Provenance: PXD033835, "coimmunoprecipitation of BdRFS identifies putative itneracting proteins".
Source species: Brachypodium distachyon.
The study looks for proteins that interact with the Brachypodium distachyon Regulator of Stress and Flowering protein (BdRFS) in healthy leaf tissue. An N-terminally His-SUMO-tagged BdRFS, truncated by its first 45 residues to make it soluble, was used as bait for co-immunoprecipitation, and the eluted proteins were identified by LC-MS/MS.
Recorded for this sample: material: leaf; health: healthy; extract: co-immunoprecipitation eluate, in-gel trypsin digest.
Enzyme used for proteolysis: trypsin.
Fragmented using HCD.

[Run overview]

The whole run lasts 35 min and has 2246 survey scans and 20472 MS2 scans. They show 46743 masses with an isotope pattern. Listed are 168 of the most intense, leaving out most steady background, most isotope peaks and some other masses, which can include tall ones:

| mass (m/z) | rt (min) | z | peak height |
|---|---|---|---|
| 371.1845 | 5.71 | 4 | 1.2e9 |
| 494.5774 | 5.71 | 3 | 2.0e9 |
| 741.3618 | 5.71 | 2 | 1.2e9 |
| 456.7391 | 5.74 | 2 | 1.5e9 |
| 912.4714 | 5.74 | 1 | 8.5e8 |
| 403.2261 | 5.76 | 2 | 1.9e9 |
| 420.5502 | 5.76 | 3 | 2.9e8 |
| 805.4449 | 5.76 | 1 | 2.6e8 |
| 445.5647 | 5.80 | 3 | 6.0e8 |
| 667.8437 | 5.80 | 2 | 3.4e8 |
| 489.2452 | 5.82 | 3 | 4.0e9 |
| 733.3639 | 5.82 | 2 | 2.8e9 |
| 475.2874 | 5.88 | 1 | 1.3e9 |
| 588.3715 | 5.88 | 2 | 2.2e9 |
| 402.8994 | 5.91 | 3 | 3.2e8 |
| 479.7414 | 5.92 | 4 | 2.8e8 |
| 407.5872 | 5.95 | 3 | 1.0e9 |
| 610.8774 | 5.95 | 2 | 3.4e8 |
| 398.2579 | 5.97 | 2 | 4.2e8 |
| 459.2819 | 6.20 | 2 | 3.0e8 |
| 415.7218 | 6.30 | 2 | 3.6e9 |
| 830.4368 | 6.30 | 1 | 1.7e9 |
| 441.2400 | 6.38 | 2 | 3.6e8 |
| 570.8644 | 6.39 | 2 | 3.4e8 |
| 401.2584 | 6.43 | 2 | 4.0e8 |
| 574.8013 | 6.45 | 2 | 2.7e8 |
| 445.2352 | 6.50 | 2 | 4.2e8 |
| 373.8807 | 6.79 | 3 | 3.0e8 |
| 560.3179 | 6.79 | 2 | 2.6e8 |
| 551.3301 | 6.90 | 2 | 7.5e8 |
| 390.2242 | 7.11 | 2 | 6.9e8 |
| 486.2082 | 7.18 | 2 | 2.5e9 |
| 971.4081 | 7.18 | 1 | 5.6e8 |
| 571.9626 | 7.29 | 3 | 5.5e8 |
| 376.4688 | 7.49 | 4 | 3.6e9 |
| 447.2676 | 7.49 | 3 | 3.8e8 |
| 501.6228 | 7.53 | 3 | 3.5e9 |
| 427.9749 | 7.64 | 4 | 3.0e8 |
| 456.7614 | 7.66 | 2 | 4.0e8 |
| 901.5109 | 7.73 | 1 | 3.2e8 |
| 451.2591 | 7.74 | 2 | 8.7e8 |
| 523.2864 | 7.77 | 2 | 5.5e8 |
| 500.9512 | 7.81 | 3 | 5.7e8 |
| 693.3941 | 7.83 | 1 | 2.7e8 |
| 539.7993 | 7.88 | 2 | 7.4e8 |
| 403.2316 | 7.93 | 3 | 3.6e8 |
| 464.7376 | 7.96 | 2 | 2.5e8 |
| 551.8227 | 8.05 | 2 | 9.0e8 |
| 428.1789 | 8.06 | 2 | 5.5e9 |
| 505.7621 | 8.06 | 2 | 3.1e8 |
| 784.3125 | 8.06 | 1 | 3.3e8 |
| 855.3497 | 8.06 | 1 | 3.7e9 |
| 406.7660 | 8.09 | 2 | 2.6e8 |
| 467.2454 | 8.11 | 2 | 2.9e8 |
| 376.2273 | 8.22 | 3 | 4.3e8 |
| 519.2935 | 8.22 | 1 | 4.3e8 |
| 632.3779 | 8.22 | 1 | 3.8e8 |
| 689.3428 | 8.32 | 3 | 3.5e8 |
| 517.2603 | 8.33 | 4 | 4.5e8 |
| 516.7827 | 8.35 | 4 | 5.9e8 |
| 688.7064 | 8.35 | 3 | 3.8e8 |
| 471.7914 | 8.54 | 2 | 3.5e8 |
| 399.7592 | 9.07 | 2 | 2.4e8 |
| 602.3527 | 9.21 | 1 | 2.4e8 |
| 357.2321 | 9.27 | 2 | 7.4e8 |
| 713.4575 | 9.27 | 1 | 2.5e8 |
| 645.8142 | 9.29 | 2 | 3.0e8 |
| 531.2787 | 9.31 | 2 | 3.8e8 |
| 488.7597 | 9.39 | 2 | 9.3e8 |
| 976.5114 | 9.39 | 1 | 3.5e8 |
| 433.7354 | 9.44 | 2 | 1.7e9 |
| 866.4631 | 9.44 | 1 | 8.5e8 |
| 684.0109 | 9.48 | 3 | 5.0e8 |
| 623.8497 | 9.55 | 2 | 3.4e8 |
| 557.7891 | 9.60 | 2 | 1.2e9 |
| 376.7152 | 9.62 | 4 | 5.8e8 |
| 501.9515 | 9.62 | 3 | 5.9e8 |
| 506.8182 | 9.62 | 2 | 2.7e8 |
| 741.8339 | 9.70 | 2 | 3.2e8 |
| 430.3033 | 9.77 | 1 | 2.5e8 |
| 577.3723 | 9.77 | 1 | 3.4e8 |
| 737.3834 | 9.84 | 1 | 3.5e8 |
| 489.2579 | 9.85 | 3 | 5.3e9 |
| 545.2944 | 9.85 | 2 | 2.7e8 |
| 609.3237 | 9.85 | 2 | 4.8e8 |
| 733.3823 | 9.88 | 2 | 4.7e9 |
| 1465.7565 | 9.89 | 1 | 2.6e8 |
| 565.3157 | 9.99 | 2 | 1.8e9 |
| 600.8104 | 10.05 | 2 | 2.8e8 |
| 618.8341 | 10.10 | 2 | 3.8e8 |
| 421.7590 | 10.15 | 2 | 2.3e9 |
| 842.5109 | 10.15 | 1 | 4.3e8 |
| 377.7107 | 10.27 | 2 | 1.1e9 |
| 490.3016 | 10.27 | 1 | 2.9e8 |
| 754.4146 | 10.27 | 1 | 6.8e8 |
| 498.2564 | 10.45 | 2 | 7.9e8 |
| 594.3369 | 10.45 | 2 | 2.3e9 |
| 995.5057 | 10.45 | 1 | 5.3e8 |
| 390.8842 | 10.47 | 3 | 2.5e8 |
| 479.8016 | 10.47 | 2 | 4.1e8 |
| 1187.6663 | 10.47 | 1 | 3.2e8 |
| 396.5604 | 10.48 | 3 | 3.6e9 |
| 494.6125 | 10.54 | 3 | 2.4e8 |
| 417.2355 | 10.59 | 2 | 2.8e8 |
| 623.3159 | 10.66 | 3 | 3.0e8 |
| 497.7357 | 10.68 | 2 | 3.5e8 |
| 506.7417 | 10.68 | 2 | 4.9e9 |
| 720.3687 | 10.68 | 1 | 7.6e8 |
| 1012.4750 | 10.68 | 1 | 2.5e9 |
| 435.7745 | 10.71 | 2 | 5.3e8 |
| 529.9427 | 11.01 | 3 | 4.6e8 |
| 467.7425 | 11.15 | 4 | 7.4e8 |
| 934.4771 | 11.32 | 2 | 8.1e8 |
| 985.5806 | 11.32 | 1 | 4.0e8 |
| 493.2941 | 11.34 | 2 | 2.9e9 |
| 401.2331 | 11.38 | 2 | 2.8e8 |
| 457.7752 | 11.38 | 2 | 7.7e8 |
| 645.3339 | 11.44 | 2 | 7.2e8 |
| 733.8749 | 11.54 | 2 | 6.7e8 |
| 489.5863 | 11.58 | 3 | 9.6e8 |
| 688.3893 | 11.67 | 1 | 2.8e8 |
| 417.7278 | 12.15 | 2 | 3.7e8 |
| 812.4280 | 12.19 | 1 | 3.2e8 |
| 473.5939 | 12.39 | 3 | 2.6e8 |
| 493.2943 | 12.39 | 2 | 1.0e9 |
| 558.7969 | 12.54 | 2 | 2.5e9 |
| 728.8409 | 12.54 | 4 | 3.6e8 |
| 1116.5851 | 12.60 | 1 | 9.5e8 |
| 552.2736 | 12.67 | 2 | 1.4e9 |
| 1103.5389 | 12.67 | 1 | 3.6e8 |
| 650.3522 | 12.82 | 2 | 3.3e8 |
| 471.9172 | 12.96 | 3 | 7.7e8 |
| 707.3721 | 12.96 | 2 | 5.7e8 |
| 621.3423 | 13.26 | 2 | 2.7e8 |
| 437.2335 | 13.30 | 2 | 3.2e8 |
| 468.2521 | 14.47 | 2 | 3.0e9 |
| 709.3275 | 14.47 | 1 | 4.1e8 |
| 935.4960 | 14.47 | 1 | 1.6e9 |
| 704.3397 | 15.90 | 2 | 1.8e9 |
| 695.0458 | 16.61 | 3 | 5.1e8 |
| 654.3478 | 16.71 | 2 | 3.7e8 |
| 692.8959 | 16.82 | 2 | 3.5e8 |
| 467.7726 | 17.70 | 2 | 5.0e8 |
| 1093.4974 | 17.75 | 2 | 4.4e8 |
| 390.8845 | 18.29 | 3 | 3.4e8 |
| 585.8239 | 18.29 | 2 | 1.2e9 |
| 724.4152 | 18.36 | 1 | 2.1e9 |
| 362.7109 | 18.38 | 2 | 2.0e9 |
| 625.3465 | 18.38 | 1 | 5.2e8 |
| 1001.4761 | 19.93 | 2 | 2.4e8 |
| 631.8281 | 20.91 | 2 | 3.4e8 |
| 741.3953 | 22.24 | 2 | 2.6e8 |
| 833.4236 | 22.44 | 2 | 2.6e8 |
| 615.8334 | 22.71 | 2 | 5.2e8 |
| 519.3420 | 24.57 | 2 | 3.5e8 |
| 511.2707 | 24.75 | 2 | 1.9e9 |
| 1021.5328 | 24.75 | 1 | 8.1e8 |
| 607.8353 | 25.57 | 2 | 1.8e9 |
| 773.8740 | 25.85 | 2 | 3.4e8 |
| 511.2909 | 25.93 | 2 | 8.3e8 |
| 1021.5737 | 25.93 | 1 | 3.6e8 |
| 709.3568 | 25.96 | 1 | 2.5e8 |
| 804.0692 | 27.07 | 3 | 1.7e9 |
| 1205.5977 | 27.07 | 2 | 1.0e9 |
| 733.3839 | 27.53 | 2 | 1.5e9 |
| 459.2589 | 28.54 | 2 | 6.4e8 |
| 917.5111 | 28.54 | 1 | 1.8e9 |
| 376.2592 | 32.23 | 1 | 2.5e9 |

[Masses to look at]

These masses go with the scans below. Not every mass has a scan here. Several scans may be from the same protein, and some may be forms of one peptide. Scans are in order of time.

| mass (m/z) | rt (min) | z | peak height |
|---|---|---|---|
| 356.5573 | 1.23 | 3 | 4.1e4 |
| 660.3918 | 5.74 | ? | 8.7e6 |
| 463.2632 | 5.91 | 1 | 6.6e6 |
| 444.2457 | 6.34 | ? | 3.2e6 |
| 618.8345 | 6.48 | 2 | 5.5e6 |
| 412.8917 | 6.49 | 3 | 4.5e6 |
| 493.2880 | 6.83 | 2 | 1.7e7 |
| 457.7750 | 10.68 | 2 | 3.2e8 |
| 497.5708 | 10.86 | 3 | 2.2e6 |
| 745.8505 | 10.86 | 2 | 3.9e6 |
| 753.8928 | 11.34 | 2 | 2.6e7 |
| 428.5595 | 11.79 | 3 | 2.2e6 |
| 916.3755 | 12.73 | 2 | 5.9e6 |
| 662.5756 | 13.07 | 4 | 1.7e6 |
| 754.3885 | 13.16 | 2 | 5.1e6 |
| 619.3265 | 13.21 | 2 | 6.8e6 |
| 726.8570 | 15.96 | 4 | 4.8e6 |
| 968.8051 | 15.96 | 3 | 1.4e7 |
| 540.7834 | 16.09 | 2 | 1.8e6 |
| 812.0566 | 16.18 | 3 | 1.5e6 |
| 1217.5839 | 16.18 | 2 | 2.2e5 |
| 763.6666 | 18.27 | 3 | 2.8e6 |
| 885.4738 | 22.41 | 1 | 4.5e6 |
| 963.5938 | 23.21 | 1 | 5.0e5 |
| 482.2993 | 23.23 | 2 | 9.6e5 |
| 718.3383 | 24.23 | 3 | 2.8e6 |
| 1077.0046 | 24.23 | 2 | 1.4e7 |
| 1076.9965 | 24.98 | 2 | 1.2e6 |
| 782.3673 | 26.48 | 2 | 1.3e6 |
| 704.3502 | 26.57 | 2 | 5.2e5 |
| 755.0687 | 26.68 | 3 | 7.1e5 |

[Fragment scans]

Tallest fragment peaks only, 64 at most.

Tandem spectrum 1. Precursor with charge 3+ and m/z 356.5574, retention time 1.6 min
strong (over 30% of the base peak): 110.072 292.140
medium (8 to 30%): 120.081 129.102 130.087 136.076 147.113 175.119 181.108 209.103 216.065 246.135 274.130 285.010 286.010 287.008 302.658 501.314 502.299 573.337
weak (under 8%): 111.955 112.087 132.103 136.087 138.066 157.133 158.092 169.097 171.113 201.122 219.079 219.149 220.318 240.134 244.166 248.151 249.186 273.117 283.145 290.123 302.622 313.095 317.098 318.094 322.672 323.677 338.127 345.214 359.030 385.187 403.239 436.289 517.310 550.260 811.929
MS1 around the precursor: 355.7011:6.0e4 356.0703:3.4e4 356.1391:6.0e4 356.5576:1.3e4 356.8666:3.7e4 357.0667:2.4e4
Best match: unassigned

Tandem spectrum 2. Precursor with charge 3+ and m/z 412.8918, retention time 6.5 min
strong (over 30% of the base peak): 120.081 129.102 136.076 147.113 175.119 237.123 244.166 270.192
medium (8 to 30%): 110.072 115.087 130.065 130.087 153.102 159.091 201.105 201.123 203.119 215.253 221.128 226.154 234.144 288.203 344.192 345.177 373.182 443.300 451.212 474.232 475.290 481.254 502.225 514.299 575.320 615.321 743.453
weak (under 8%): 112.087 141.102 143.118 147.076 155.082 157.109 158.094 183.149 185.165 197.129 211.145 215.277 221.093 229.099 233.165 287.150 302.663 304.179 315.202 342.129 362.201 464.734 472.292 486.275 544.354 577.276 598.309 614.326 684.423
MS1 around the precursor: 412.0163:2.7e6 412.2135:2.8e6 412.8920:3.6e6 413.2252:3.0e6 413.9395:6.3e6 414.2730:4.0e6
Best match: RLTFDEIQSK
Certainty: 0.99
Alternative assignments: none close
Peaks accounted for: 129.102 = y1-H2O, 120.081 = immonium F, 270.192 = b2, 147.113 = y1, 130.087 = y1-NH3, 345.177 = y3-NH3, 373.182 = b6-NH3++, 234.144 = y2, 475.290 = y4, 615.321 = b5-H2O, 344.192 = y3-H2O, 112.087 = immonium R-NH3, 362.201 = y3, 302.663 = y5++

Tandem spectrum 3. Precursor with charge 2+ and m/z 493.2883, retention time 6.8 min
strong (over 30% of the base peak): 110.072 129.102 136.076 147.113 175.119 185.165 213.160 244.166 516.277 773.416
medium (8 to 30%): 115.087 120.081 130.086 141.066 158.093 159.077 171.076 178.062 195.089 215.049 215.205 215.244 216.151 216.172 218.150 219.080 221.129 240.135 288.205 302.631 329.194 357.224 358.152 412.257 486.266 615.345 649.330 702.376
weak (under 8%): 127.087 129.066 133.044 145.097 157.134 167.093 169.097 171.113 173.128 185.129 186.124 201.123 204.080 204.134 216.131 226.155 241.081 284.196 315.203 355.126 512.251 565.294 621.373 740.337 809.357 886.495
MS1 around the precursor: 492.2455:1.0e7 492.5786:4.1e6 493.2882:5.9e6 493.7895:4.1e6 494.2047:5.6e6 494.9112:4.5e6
Best match: no peptide assigned

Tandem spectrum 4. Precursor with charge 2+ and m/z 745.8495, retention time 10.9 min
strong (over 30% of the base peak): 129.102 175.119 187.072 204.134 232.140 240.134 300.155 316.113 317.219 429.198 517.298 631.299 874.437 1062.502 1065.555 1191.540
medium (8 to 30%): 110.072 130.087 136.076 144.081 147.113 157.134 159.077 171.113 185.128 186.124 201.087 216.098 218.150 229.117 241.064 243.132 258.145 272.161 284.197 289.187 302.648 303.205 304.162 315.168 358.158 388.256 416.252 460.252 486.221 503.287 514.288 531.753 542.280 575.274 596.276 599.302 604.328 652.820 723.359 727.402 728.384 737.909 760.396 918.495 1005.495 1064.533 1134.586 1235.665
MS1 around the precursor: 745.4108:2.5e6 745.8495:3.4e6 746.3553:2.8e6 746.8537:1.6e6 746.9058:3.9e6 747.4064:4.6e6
Best match: DAIEGMNGKDLDGR
Certainty: 0.99
Alternative assignments: none close
Peaks accounted for: 232.140 = y2, 429.198 = b4, 1062.502 = y10, 175.119 = y1, 300.155 = b3, 1191.540 = y11, 187.072 = b2, 874.437 = y8, 760.396 = y7, 460.252 = y4, 531.753 = y10++, 486.221 = b5, 596.276 = y11++, 575.274 = y5, 159.077 = a2, 652.820 = y12++, 272.161 = a3

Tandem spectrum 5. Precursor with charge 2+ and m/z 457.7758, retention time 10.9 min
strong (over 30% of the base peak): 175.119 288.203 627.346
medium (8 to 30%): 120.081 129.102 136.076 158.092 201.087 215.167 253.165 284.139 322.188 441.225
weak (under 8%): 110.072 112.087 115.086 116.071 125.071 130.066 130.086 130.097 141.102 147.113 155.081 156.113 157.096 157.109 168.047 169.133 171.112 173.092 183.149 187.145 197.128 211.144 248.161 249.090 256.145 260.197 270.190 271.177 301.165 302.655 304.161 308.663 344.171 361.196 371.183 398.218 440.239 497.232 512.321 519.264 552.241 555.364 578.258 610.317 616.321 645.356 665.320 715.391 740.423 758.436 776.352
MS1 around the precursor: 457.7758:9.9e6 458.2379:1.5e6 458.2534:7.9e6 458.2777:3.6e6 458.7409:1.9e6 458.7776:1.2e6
Best match: RLIEDLR
Certainty: 0.75
Alternative assignments: LRELDLR 0.20
The fragments do not clearly separate these candidates.
Peaks accounted for, assuming the first: 288.203 = y2, 175.119 = y1, 627.346 = b5, 253.165 = b2-NH3, 158.092 = y1-NH3, 645.356 = y5, 112.087 = immonium R-NH3, 512.321 = b4, 271.177 = y2-NH3, 270.190 = b2, 157.109 = y1-H2O, 610.317 = b5-NH3, 758.436 = y6, 740.423 = b6

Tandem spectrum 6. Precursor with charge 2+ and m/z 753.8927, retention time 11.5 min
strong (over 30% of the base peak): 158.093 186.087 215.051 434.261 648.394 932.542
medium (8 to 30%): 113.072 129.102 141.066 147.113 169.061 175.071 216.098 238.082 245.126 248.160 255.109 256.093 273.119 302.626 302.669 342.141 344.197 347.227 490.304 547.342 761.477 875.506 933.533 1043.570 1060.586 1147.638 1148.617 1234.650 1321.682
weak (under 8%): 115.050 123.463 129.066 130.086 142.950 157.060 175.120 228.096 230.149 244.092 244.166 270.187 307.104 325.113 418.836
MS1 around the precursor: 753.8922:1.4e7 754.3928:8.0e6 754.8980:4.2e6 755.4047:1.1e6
Best match: NASSSQGNITLSVTK
Certainty: 0.99
Alternative assignments: none close
Peaks accounted for: 186.087 = b2, 158.093 = a2, 932.542 = y9, 648.394 = y6, 434.261 = y4, 255.109 = b3-H2O, 248.160 = y2, 129.102 = y1-H2O, 547.342 = y5, 1147.638 = y11, 1234.650 = y12, 342.141 = b4-H2O, 1321.682 = y13, 273.119 = b3, 147.113 = y1, 169.061 = b2-NH3, 216.098 = internal SQ, 875.506 = y8, 245.126 = a3, 347.227 = y3, 256.093 = b3-NH3, 1060.586 = y10, 761.477 = y7, 175.071 = internal SS, 1043.570 = y10-NH3, 157.060 = internal SS-H2O, 130.086 = y1-NH3, 230.149 = y2-H2O

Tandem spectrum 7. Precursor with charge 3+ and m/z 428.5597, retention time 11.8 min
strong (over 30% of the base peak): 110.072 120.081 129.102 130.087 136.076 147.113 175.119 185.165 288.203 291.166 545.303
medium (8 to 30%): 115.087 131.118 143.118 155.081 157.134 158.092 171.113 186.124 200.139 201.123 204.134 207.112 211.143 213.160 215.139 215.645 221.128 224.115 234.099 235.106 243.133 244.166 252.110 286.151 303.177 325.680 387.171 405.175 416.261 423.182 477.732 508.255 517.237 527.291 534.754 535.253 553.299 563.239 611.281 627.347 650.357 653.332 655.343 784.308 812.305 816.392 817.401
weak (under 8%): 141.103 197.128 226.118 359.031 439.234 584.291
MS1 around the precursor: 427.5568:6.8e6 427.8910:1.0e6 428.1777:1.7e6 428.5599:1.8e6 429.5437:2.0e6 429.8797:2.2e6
Best match: DFKGSVPGYSVK
Certainty: 0.90
Alternative assignments: none close
Peaks accounted for: 129.102 = y1-H2O, 136.076 = immonium Y, 147.113 = y1, 120.081 = immonium F, 130.087 = y1-NH3, 325.680 = y6++, 535.253 = b5, 553.299 = y5, 650.357 = y6, 235.106 = a2, 517.237 = b5-H2O, 405.175 = internal PGYS

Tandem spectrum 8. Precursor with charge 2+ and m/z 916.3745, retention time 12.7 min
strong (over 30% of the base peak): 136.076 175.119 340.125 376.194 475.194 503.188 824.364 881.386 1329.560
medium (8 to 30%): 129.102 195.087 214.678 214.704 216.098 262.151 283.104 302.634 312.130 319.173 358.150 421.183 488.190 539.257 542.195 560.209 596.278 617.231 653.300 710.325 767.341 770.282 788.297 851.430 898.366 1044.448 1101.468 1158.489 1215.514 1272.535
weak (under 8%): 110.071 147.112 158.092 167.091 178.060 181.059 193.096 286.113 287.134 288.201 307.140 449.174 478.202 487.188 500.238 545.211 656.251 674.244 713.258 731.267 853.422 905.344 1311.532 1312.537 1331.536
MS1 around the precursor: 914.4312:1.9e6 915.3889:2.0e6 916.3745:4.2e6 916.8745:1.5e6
Best match: (pyro)-QGGGGYGGGGGYGGGGGGYGGSR
Certainty: 0.99
Alternative assignments: none close
Peaks accounted for: 340.125 = b5, 881.386 = y11, 475.194 = a6, 1329.560 = y17, 376.194 = y4, 175.119 = y1, 503.188 = b6, 136.076 = immonium Y, 824.364 = y10, 560.209 = b7, 1272.535 = y16, 1215.514 = y15, 767.341 = y9, 312.130 = a5, 1158.489 = y14, 1101.468 = y13, 283.104 = b4, 1044.448 = y12, 319.173 = y3, 710.325 = y8, 653.300 = y7, 617.231 = b8, 539.257 = y5, 596.278 = y6, 770.282 = b11-H2O, 262.151 = y2, 788.297 = b11, 542.195 = b7-H2O, 713.258 = b10-H2O, 1312.537 = y17-NH3, 158.092 = y1-NH3

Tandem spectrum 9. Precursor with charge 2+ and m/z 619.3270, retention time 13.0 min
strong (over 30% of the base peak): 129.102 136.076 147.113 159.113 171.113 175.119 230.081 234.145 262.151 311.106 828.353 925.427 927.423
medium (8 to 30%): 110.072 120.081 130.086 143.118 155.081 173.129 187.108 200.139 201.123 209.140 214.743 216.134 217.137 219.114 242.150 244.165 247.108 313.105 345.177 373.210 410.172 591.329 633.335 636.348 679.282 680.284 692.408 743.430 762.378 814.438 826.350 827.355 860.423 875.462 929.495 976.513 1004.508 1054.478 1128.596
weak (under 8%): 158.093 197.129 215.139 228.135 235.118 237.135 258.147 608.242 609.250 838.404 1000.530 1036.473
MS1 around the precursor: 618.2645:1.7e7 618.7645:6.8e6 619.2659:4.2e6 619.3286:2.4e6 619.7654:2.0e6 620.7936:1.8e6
Best match: RLTFDEIQ(deam)SK
Certainty: 0.99
Alternative assignments: none close
Peaks accounted for: 129.102 = y1-H2O, 234.145 = y2, 147.113 = y1, 762.378 = b6, 1004.508 = b8, 120.081 = immonium F, 130.086 = y1-NH3, 633.335 = b5, 345.177 = y3-H2O, 875.462 = b7, 976.513 = a8, 216.134 = y2-H2O

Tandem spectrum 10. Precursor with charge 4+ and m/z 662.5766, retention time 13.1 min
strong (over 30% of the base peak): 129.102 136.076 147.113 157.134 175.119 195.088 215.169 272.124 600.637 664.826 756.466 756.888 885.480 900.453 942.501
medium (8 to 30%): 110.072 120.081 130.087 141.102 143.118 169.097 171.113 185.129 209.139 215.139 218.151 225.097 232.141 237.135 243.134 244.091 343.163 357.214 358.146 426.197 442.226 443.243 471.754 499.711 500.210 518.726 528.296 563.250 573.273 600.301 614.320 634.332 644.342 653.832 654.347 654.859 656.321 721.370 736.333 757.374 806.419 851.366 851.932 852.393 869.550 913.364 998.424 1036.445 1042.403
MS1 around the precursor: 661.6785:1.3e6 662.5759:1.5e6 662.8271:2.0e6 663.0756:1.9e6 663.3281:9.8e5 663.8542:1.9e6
Best match: GRGGSTGYDNAVALPAGGRGDEEELAK
Certainty: 0.90
Alternative assignments: none close
Peaks accounted for: 129.102 = y1-H2O, 136.076 = immonium Y, 664.826 = y13++, 756.888 = y15++, 147.113 = y1, 518.726 = b11++, 130.087 = y1-NH3, 851.366 = b9, 806.419 = y16++, 218.151 = y2, 721.370 = y14++, 1036.445 = b11, 573.273 = b7, 656.321 = y13-NH3++, 736.333 = b8

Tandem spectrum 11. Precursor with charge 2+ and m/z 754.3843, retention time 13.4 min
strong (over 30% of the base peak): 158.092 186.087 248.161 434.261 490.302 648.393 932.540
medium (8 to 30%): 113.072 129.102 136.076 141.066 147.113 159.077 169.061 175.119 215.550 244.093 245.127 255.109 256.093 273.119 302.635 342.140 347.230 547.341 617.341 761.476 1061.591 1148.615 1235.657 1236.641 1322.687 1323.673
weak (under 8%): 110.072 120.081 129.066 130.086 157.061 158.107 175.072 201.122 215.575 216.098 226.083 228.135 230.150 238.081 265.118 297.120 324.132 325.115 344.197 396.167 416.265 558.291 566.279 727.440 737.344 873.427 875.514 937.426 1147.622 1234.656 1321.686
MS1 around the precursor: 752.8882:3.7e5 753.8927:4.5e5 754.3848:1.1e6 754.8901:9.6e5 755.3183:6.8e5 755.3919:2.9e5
Compared with scan 6, this peptide measures about 0.98 Da heavier. The peaks in common include that scan's y2, y3, y4, y5, y6, y7, y8 and y9. Moved by the same mass: scan 6's y10 to 1061.591, y11 to 1148.615, y12 to 1235.657, y13 to 1322.687.
Best match: NASSSQ(deam)GNITLSVTK
Certainty: 0.99
Alternative assignments: none close
Peaks accounted for: 186.087 = b2, 158.092 = a2, 434.261 = y4, 932.540 = y9, 648.393 = y6, 248.161 = y2, 1322.687 = y13, 1235.657 = y12, 141.066 = internal AS-H2O, 255.109 = b3-H2O, 1148.615 = y11, 129.102 = y1-H2O, 147.113 = y1, 547.341 = y5, 1061.591 = y10, 273.119 = b3, 342.140 = b4-H2O, 169.061 = b2-NH3, 347.230 = y3, 761.476 = y7, 159.077 = internal AS, 256.093 = b3-NH3, 245.127 = a3, 875.514 = y8, 130.086 = y1-NH3, 228.135 = internal NI, 230.150 = y2-H2O, 201.122 = internal LS, 157.061 = internal SS-H2O, 175.072 = internal SS

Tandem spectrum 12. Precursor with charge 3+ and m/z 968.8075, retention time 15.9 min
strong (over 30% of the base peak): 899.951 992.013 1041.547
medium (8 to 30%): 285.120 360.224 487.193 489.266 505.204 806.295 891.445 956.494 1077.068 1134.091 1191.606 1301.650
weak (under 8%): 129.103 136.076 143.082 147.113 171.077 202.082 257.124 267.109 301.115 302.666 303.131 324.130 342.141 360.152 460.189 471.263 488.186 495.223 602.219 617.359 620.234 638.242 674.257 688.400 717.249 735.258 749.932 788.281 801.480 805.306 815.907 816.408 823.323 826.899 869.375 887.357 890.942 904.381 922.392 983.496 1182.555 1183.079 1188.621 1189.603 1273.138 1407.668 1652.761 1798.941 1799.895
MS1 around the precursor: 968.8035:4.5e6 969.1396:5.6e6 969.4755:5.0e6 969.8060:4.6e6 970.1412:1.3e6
Best match: GGSTGYDNAVALPAGGRGDEEELAKENVK
Certainty: 0.99
Alternative assignments: none close
Peaks accounted for: 899.951 = y17++, 992.013 = y19++, 1041.547 = y20++, 1191.606 = y23++, 956.494 = y18++, 1077.068 = y21++, 1134.091 = y22++, 489.266 = y4, 285.120 = b4-H2O, 806.295 = b9-NH3, 360.224 = y3, 1301.650 = y25++, 891.445 = y17-NH3++, 505.204 = b6-H2O, 136.076 = immonium Y, 1273.138 = y24++, 342.141 = b5-H2O, 617.359 = y5, 688.400 = y6, 638.242 = b7, 823.323 = b9, 816.408 = y15++ isotope, 129.103 = y1-H2O, 202.082 = b3, 1188.621 = y10, 922.392 = b10, 301.115 = internal DNA, 805.306 = b9-H2O, 815.907 = y15++, 360.152 = b5, 620.234 = b7-H2O, 890.942 = y17-H2O++, 735.258 = b8-NH3, 147.113 = y1, 904.381 = b10-H2O, 983.496 = y19-NH3++, 1183.079 = y23-NH3++, 303.131 = b4, 801.480 = y7

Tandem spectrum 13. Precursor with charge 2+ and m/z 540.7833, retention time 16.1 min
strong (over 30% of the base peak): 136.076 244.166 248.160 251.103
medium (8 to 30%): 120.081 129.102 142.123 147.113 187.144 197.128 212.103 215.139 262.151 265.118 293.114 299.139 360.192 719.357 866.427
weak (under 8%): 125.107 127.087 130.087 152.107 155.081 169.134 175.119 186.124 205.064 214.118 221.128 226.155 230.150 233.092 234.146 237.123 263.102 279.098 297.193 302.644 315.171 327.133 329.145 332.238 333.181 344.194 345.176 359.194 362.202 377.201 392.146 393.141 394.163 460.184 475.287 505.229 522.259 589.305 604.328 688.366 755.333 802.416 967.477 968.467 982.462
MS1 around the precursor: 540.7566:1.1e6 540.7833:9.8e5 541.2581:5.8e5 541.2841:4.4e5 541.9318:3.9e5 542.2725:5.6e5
Compared with scan 2, the neutral mass is about 156.10 Da lighter. Recurring here: scan 2's y1, y2 and y4.
Best match: LTFDEIQSK
Certainty: 0.99
Alternative assignments: none close
Peaks accounted for: 187.144 = a2, 129.102 = y1-H2O, 120.081 = immonium F, 215.139 = b2, 197.128 = b2-H2O, 866.427 = y7, 719.357 = b6, 147.113 = y1, 604.328 = y5, 967.477 = y8, 130.087 = y1-NH3, 362.202 = b3, 392.146 = internal FDE, 475.287 = y4, 234.146 = y2, 345.176 = y3-NH3, 344.194 = b3-H2O, 505.229 = internal FDEI
Likely also present: DYNVDMVPK [z=2] - 244.166 = y2, 279.098 = b2, 393.141 = b3, 589.305 = y5, 688.366 = y6, 802.416 = y7

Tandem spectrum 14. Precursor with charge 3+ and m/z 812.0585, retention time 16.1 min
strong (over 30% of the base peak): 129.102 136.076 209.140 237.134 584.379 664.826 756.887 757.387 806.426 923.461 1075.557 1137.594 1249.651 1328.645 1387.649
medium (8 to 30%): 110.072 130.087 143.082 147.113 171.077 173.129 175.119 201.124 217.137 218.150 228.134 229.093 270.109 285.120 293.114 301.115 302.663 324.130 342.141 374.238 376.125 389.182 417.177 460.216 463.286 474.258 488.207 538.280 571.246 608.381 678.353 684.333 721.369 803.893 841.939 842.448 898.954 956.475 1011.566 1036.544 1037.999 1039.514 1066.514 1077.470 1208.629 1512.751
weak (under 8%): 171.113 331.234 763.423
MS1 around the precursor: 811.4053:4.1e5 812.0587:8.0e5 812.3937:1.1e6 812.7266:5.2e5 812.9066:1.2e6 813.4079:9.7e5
Against scan 10, the neutral mass is about 213.12 Da lighter. Recurring here: scan 10's y1, y2, y13++, y14++, y15++ and y16++.
Best match: GGSTGYDNAVALPAGGRGDEEELAK
Certainty: 0.99
Alternative assignments: none close
Peaks accounted for: 664.826 = y13++, 129.102 = y1-H2O, 806.426 = y16++, 757.387 = y15++ isotope, 136.076 = immonium Y, 756.887 = y15++, 1328.645 = y13, 956.475 = y19++, 147.113 = y1, 721.369 = y14++, 1066.514 = y21++, 130.087 = y1-NH3, 898.954 = y18++, 285.120 = b4-H2O, 218.150 = y2, 841.939 = y17++, 201.124 = y2-NH3, 1037.999 = y20++, 301.115 = internal DNA, 342.141 = b5-H2O, 331.234 = y3
Likely also present: GPDFATIC(cam)NSVTSKK [z=2] - 270.109 = b3, 417.177 = b4, 463.286 = y4, 923.461 = y8, 1036.544 = y9, 1137.594 = y10, 1208.629 = y11

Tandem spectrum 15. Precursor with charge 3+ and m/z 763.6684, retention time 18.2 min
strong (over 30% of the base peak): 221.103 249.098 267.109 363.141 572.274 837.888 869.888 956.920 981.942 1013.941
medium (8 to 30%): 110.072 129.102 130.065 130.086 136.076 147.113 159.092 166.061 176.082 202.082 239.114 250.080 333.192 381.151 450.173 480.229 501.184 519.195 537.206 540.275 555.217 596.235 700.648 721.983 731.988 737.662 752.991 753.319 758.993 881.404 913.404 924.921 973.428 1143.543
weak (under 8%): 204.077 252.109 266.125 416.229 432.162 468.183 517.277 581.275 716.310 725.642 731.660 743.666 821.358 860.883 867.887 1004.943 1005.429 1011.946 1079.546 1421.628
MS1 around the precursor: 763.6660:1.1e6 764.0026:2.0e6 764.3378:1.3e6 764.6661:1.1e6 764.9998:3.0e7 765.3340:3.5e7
Best match: no confident match

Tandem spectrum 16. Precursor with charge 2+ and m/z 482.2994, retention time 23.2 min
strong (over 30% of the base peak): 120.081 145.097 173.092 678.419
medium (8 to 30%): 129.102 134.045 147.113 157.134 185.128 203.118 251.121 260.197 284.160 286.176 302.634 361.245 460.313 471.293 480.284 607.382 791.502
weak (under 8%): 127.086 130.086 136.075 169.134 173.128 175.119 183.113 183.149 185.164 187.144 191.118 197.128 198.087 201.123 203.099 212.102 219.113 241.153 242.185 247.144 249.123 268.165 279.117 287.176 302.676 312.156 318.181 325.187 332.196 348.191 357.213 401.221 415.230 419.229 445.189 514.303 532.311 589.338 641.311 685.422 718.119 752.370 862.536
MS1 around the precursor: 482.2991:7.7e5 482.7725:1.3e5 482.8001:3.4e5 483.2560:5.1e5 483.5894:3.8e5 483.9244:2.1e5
Best match: TALAFVTLK
Certainty: 0.99
Alternative assignments: none close
Peaks accounted for: 145.097 = a2, 173.092 = b2, 120.081 = immonium F, 678.419 = y6, 791.502 = y7, 157.134 = internal AL-CO, 361.245 = y3, 607.382 = y5, 129.102 = y1-H2O, 147.113 = y1, 185.128 = internal AL, 260.197 = y2, 286.176 = b3, 460.313 = y4, 173.128 = internal VT-CO, 201.123 = internal VT, 332.196 = internal LAF, 419.229 = internal AFVT, 130.086 = y1-NH3, 219.113 = internal AF, 318.181 = internal AFV, 862.536 = y8, 268.165 = b3-H2O, 348.191 = internal FVT, 242.185 = y2-H2O, 247.144 = internal FV, 357.213 = b4, 183.113 = internal VT-H2O, 191.118 = internal AF-CO

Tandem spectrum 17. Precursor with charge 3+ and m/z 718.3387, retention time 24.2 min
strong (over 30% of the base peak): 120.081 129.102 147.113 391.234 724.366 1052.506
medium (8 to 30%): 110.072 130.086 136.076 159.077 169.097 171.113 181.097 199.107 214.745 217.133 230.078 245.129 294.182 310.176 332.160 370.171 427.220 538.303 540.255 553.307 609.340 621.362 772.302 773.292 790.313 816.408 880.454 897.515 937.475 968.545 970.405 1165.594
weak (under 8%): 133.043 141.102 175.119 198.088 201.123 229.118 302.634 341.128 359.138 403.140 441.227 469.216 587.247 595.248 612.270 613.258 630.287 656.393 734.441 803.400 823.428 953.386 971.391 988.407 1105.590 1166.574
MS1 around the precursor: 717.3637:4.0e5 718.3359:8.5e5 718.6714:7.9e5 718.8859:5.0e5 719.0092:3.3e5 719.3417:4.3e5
Best match: GTGTANQC(cam)PTIDGGVDAFPFK
Certainty: 0.99
Alternative assignments: none close
Peaks accounted for: 391.234 = y3, 120.081 = immonium F, 1052.506 = y10, 129.102 = y1-H2O, 724.366 = y6, 147.113 = y1, 937.475 = y9, 609.340 = y5, 538.303 = y4, 245.129 = internal FP, 171.113 = internal PT-CO, 294.182 = y2, 181.097 = internal PT-H2O, 217.133 = internal FP-CO, 970.405 = b10-H2O, 1165.594 = y11, 427.220 = internal PTID, 130.086 = y1-NH3, 159.077 = b2, 880.454 = y8, 772.302 = b8-H2O, 199.107 = internal PT, 230.078 = internal DGG, 790.313 = b8, 370.171 = b5-H2O, 773.292 = b8-NH3, 971.391 = b10-NH3, 341.128 = internal C(cam)PT-H2O, 403.140 = internal NQC(cam), 613.258 = b7-NH3, 612.270 = b7-H2O, 823.428 = y7, 630.287 = b7, 201.123 = internal ID-CO, 229.118 = internal ID, 198.088 = b3-H2O, 988.407 = b10, 359.138 = internal C(cam)PT, 133.043 = immonium C(cam)

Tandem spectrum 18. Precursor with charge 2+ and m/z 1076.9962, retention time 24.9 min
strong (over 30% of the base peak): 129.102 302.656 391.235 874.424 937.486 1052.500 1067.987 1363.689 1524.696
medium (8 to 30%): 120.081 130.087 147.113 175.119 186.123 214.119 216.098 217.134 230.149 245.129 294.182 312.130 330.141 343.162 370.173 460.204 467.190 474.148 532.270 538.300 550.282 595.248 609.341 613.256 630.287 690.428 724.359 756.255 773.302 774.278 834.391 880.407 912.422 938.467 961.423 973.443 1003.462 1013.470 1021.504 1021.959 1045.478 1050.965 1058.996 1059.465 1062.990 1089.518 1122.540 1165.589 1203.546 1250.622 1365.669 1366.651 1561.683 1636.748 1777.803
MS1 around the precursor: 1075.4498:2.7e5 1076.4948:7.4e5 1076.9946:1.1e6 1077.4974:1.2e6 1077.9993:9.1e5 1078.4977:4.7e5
The same neutral mass as scan 17, at another charge. Shared peaks include scan 17's y2, y3, y4, y5, y6, y9, y10 and y11.
Best match: GTGTANQC(cam)PTIDGGVDAFPFK
Certainty: 0.90
Alternative assignments: none close
Peaks accounted for: 391.235 = y3, 1363.689 = y13, 129.102 = y1-H2O, 874.424 = y16-H2O++, 1067.987 = precursor-H2O++, 937.486 = y9, 1052.500 = y10, 613.256 = b7-NH3, 245.129 = internal FP, 609.341 = y5, 120.081 = immonium F, 147.113 = y1, 217.134 = internal FP-CO, 538.300 = y4, 214.119 = internal GGV, 216.098 = b3, 630.287 = b7, 343.162 = internal IDGG, 724.359 = y6, 370.173 = b5-H2O, 1165.589 = y11, 294.182 = y2, 130.087 = y1-NH3

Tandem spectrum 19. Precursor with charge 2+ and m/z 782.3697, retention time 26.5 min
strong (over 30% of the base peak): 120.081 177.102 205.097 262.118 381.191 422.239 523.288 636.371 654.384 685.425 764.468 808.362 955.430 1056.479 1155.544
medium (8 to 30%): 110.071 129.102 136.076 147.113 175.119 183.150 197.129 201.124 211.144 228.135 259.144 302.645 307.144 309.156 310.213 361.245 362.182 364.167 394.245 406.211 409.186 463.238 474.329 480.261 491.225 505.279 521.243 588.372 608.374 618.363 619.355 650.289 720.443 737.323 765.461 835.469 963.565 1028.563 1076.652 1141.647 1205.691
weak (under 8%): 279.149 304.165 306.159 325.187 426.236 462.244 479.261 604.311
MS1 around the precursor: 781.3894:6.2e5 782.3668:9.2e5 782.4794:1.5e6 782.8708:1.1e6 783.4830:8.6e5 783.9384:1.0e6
Best match: GFGFVTFASEQSMR
Certainty: 0.99
Alternative assignments: none close
Peaks accounted for: 1056.479 = y9, 120.081 = immonium F, 262.118 = b3, 808.362 = y7, 955.430 = y8, 1155.544 = y10, 177.102 = a2, 381.191 = a4, 205.097 = b2, 737.323 = y6, 175.119 = y1, 409.186 = b4, 521.243 = y4, 650.289 = y5, 306.159 = y2, 304.165 = internal GFV

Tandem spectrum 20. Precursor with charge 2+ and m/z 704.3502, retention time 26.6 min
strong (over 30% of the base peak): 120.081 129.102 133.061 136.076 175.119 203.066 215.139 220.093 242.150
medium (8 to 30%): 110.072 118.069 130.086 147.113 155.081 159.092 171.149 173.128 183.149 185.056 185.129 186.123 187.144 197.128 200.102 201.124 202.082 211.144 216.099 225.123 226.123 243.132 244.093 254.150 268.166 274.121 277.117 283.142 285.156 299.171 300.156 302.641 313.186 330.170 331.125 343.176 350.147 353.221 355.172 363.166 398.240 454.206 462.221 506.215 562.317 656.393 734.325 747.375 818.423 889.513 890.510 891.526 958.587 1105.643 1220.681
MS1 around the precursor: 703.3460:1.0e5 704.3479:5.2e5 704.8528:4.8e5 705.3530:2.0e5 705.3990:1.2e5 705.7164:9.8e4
Best match: IQGVWYAQLESN
Certainty: 0.99
Alternative assignments: none close
Peaks accounted for: 133.061 = y1, 220.093 = y2, 203.066 = y2-NH3, 136.076 = immonium Y, 242.150 = b2, 225.123 = b2-NH3, 299.171 = b3, 159.092 = immonium W, 363.166 = internal YAQ, 331.125 = y3-H2O, 747.375 = b6, 285.156 = internal QGV, 202.082 = y2-H2O, 818.423 = b7, 343.176 = internal GVW, 398.240 = b4, 462.221 = y4, 313.186 = internal AQL

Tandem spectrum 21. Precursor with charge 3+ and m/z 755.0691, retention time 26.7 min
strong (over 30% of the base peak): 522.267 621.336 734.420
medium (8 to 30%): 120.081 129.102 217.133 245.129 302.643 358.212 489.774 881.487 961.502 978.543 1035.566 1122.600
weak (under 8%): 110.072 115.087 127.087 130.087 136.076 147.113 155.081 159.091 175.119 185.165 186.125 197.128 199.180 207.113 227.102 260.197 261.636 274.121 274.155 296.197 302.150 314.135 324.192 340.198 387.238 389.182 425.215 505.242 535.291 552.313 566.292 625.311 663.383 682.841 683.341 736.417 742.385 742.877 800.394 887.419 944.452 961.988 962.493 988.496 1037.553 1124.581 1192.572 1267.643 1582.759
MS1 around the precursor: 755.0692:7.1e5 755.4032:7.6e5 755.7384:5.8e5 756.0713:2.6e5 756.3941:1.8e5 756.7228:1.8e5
Best match: (pyro)-QLVATGKPESFSGPFLVPSYR
Certainty: 0.99
Alternative assignments: none close
Peaks accounted for: 522.267 = y4, 621.336 = y5, 734.420 = y6, 120.081 = immonium F, 978.543 = y8, 217.133 = internal PF-CO, 881.487 = y7, 245.129 = internal PF, 1035.566 = y9, 1122.600 = y10, 489.774 = y8++, 358.212 = internal PFL, 505.242 = y4-NH3, 155.081 = internal GP, 175.119 = y1, 136.076 = immonium Y, 324.192 = b3, 261.636 = y4++, 227.102 = internal PE, 1267.643 = b13-H2O, 302.150 = internal GPF, 663.383 = b7-H2O, 535.291 = b6-H2O, 296.197 = a3, 962.493 = y18-NH3++ isotope, 197.128 = a2, 207.113 = b2-H2O, 127.087 = internal GP-CO, 314.135 = internal PES, 425.215 = y3, 186.125 = internal GK, 683.341 = b14-NH3++, 682.841 = b14-H2O++, 961.988 = y18-NH3++, 389.182 = internal FSGP

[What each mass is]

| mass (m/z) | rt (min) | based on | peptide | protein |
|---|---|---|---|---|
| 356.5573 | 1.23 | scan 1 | unlabelled | - |
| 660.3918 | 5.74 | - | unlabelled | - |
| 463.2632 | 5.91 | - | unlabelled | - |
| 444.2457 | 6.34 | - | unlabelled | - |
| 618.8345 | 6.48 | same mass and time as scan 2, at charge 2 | RLTFDEIQSK | 33 kDa subunit of oxygen evolving system of photosystem II (I1H3F3) |
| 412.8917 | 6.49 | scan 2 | RLTFDEIQSK | 33 kDa subunit of oxygen evolving system of photosystem II (I1H3F3) |
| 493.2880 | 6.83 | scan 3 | unlabelled | - |
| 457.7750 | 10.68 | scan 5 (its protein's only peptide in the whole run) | RLIEDLR (uncertain) | RING-type E3 ubiquitin transferase (I1GRX6), if the peptide is right (rests on one peptide) |
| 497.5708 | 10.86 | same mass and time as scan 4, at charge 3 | DAIEGMNGKDLDGR | RRM domain-containing protein (I1GPP5) |
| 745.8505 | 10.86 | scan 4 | DAIEGMNGKDLDGR | RRM domain-containing protein (I1GPP5) |
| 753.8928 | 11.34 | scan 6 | NASSSQGNITLSVTK | 33 kDa subunit of oxygen evolving system of photosystem II (I1H3F3) |
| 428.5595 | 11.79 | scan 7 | DFKGSVPGYSVK | fructokinase (I1I0G2) |
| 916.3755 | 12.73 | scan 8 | (pyro)-QGGGGYGGGGGYGGGGGGYGGSR | RRM domain-containing protein (I1GPP5) |
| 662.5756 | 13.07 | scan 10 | GRGGSTGYDNAVALPAGGRGDEEELAK | 33 kDa subunit of oxygen evolving system of photosystem II (I1H3F3) |
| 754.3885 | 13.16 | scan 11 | NASSSQ(deam)GNITLSVTK | 33 kDa subunit of oxygen evolving system of photosystem II (I1H3F3) |
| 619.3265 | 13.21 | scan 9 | RLTFDEIQ(deam)SK | 33 kDa subunit of oxygen evolving system of photosystem II (I1H3F3) |
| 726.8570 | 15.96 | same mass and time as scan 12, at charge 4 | GGSTGYDNAVALPAGGRGDEEELAKENVK | 33 kDa subunit of oxygen evolving system of photosystem II (I1H3F3) |
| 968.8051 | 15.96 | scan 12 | GGSTGYDNAVALPAGGRGDEEELAKENVK | 33 kDa subunit of oxygen evolving system of photosystem II (I1H3F3) |
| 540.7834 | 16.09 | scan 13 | LTFDEIQSK | 33 kDa subunit of oxygen evolving system of photosystem II (I1H3F3) |
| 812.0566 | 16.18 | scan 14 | GGSTGYDNAVALPAGGRGDEEELAK | 33 kDa subunit of oxygen evolving system of photosystem II (I1H3F3) |
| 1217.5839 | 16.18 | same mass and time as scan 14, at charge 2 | GGSTGYDNAVALPAGGRGDEEELAK | 33 kDa subunit of oxygen evolving system of photosystem II (I1H3F3) |
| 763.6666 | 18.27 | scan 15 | unlabelled | - |
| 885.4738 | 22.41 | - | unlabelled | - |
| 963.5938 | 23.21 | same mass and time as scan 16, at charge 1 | TALAFVTLK | fructokinase (I1I0G2) |
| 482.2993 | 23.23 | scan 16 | TALAFVTLK | fructokinase (I1I0G2) |
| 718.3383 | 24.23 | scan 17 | GTGTANQC(cam)PTIDGGVDAFPFK | 33 kDa subunit of oxygen evolving system of photosystem II (I1H3F3) |
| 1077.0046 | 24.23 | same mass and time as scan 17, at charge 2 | GTGTANQC(cam)PTIDGGVDAFPFK | 33 kDa subunit of oxygen evolving system of photosystem II (I1H3F3) |
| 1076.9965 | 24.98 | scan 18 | GTGTANQC(cam)PTIDGGVDAFPFK | 33 kDa subunit of oxygen evolving system of photosystem II (I1H3F3) |
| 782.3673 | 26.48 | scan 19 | GFGFVTFASEQSMR | RRM domain-containing protein (I1GPP5) |
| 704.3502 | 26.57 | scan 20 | IQGVWYAQLESN | 33 kDa subunit of oxygen evolving system of photosystem II (I1H3F3) |
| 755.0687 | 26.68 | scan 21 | (pyro)-QLVATGKPESFSGPFLVPSYR | 33 kDa subunit of oxygen evolving system of photosystem II (I1H3F3) |

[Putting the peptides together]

- Scans 2, 6, 9, 10, 11, 12, 13, 14, 17, 18, 20 and 21: 9 peptides of 33 kDa subunit of oxygen evolving system of photosystem II (LOC100827507, I1H3F3). These scans cover residues 87-96, 103-123, 213-233, 242-287 and 319-330 of its 330 residues.
- Scans 4, 8 and 19: 3 peptides of RRM domain-containing protein (LOC100842305, I1GPP5). These scans cover residues 48-75 and 129-151 of its 161 residues.
- Scans 7 and 16: 2 peptides of fructokinase (LOC100836360, I1I0G2). These scans cover residues 105-113 and 256-267 of its 338 residues.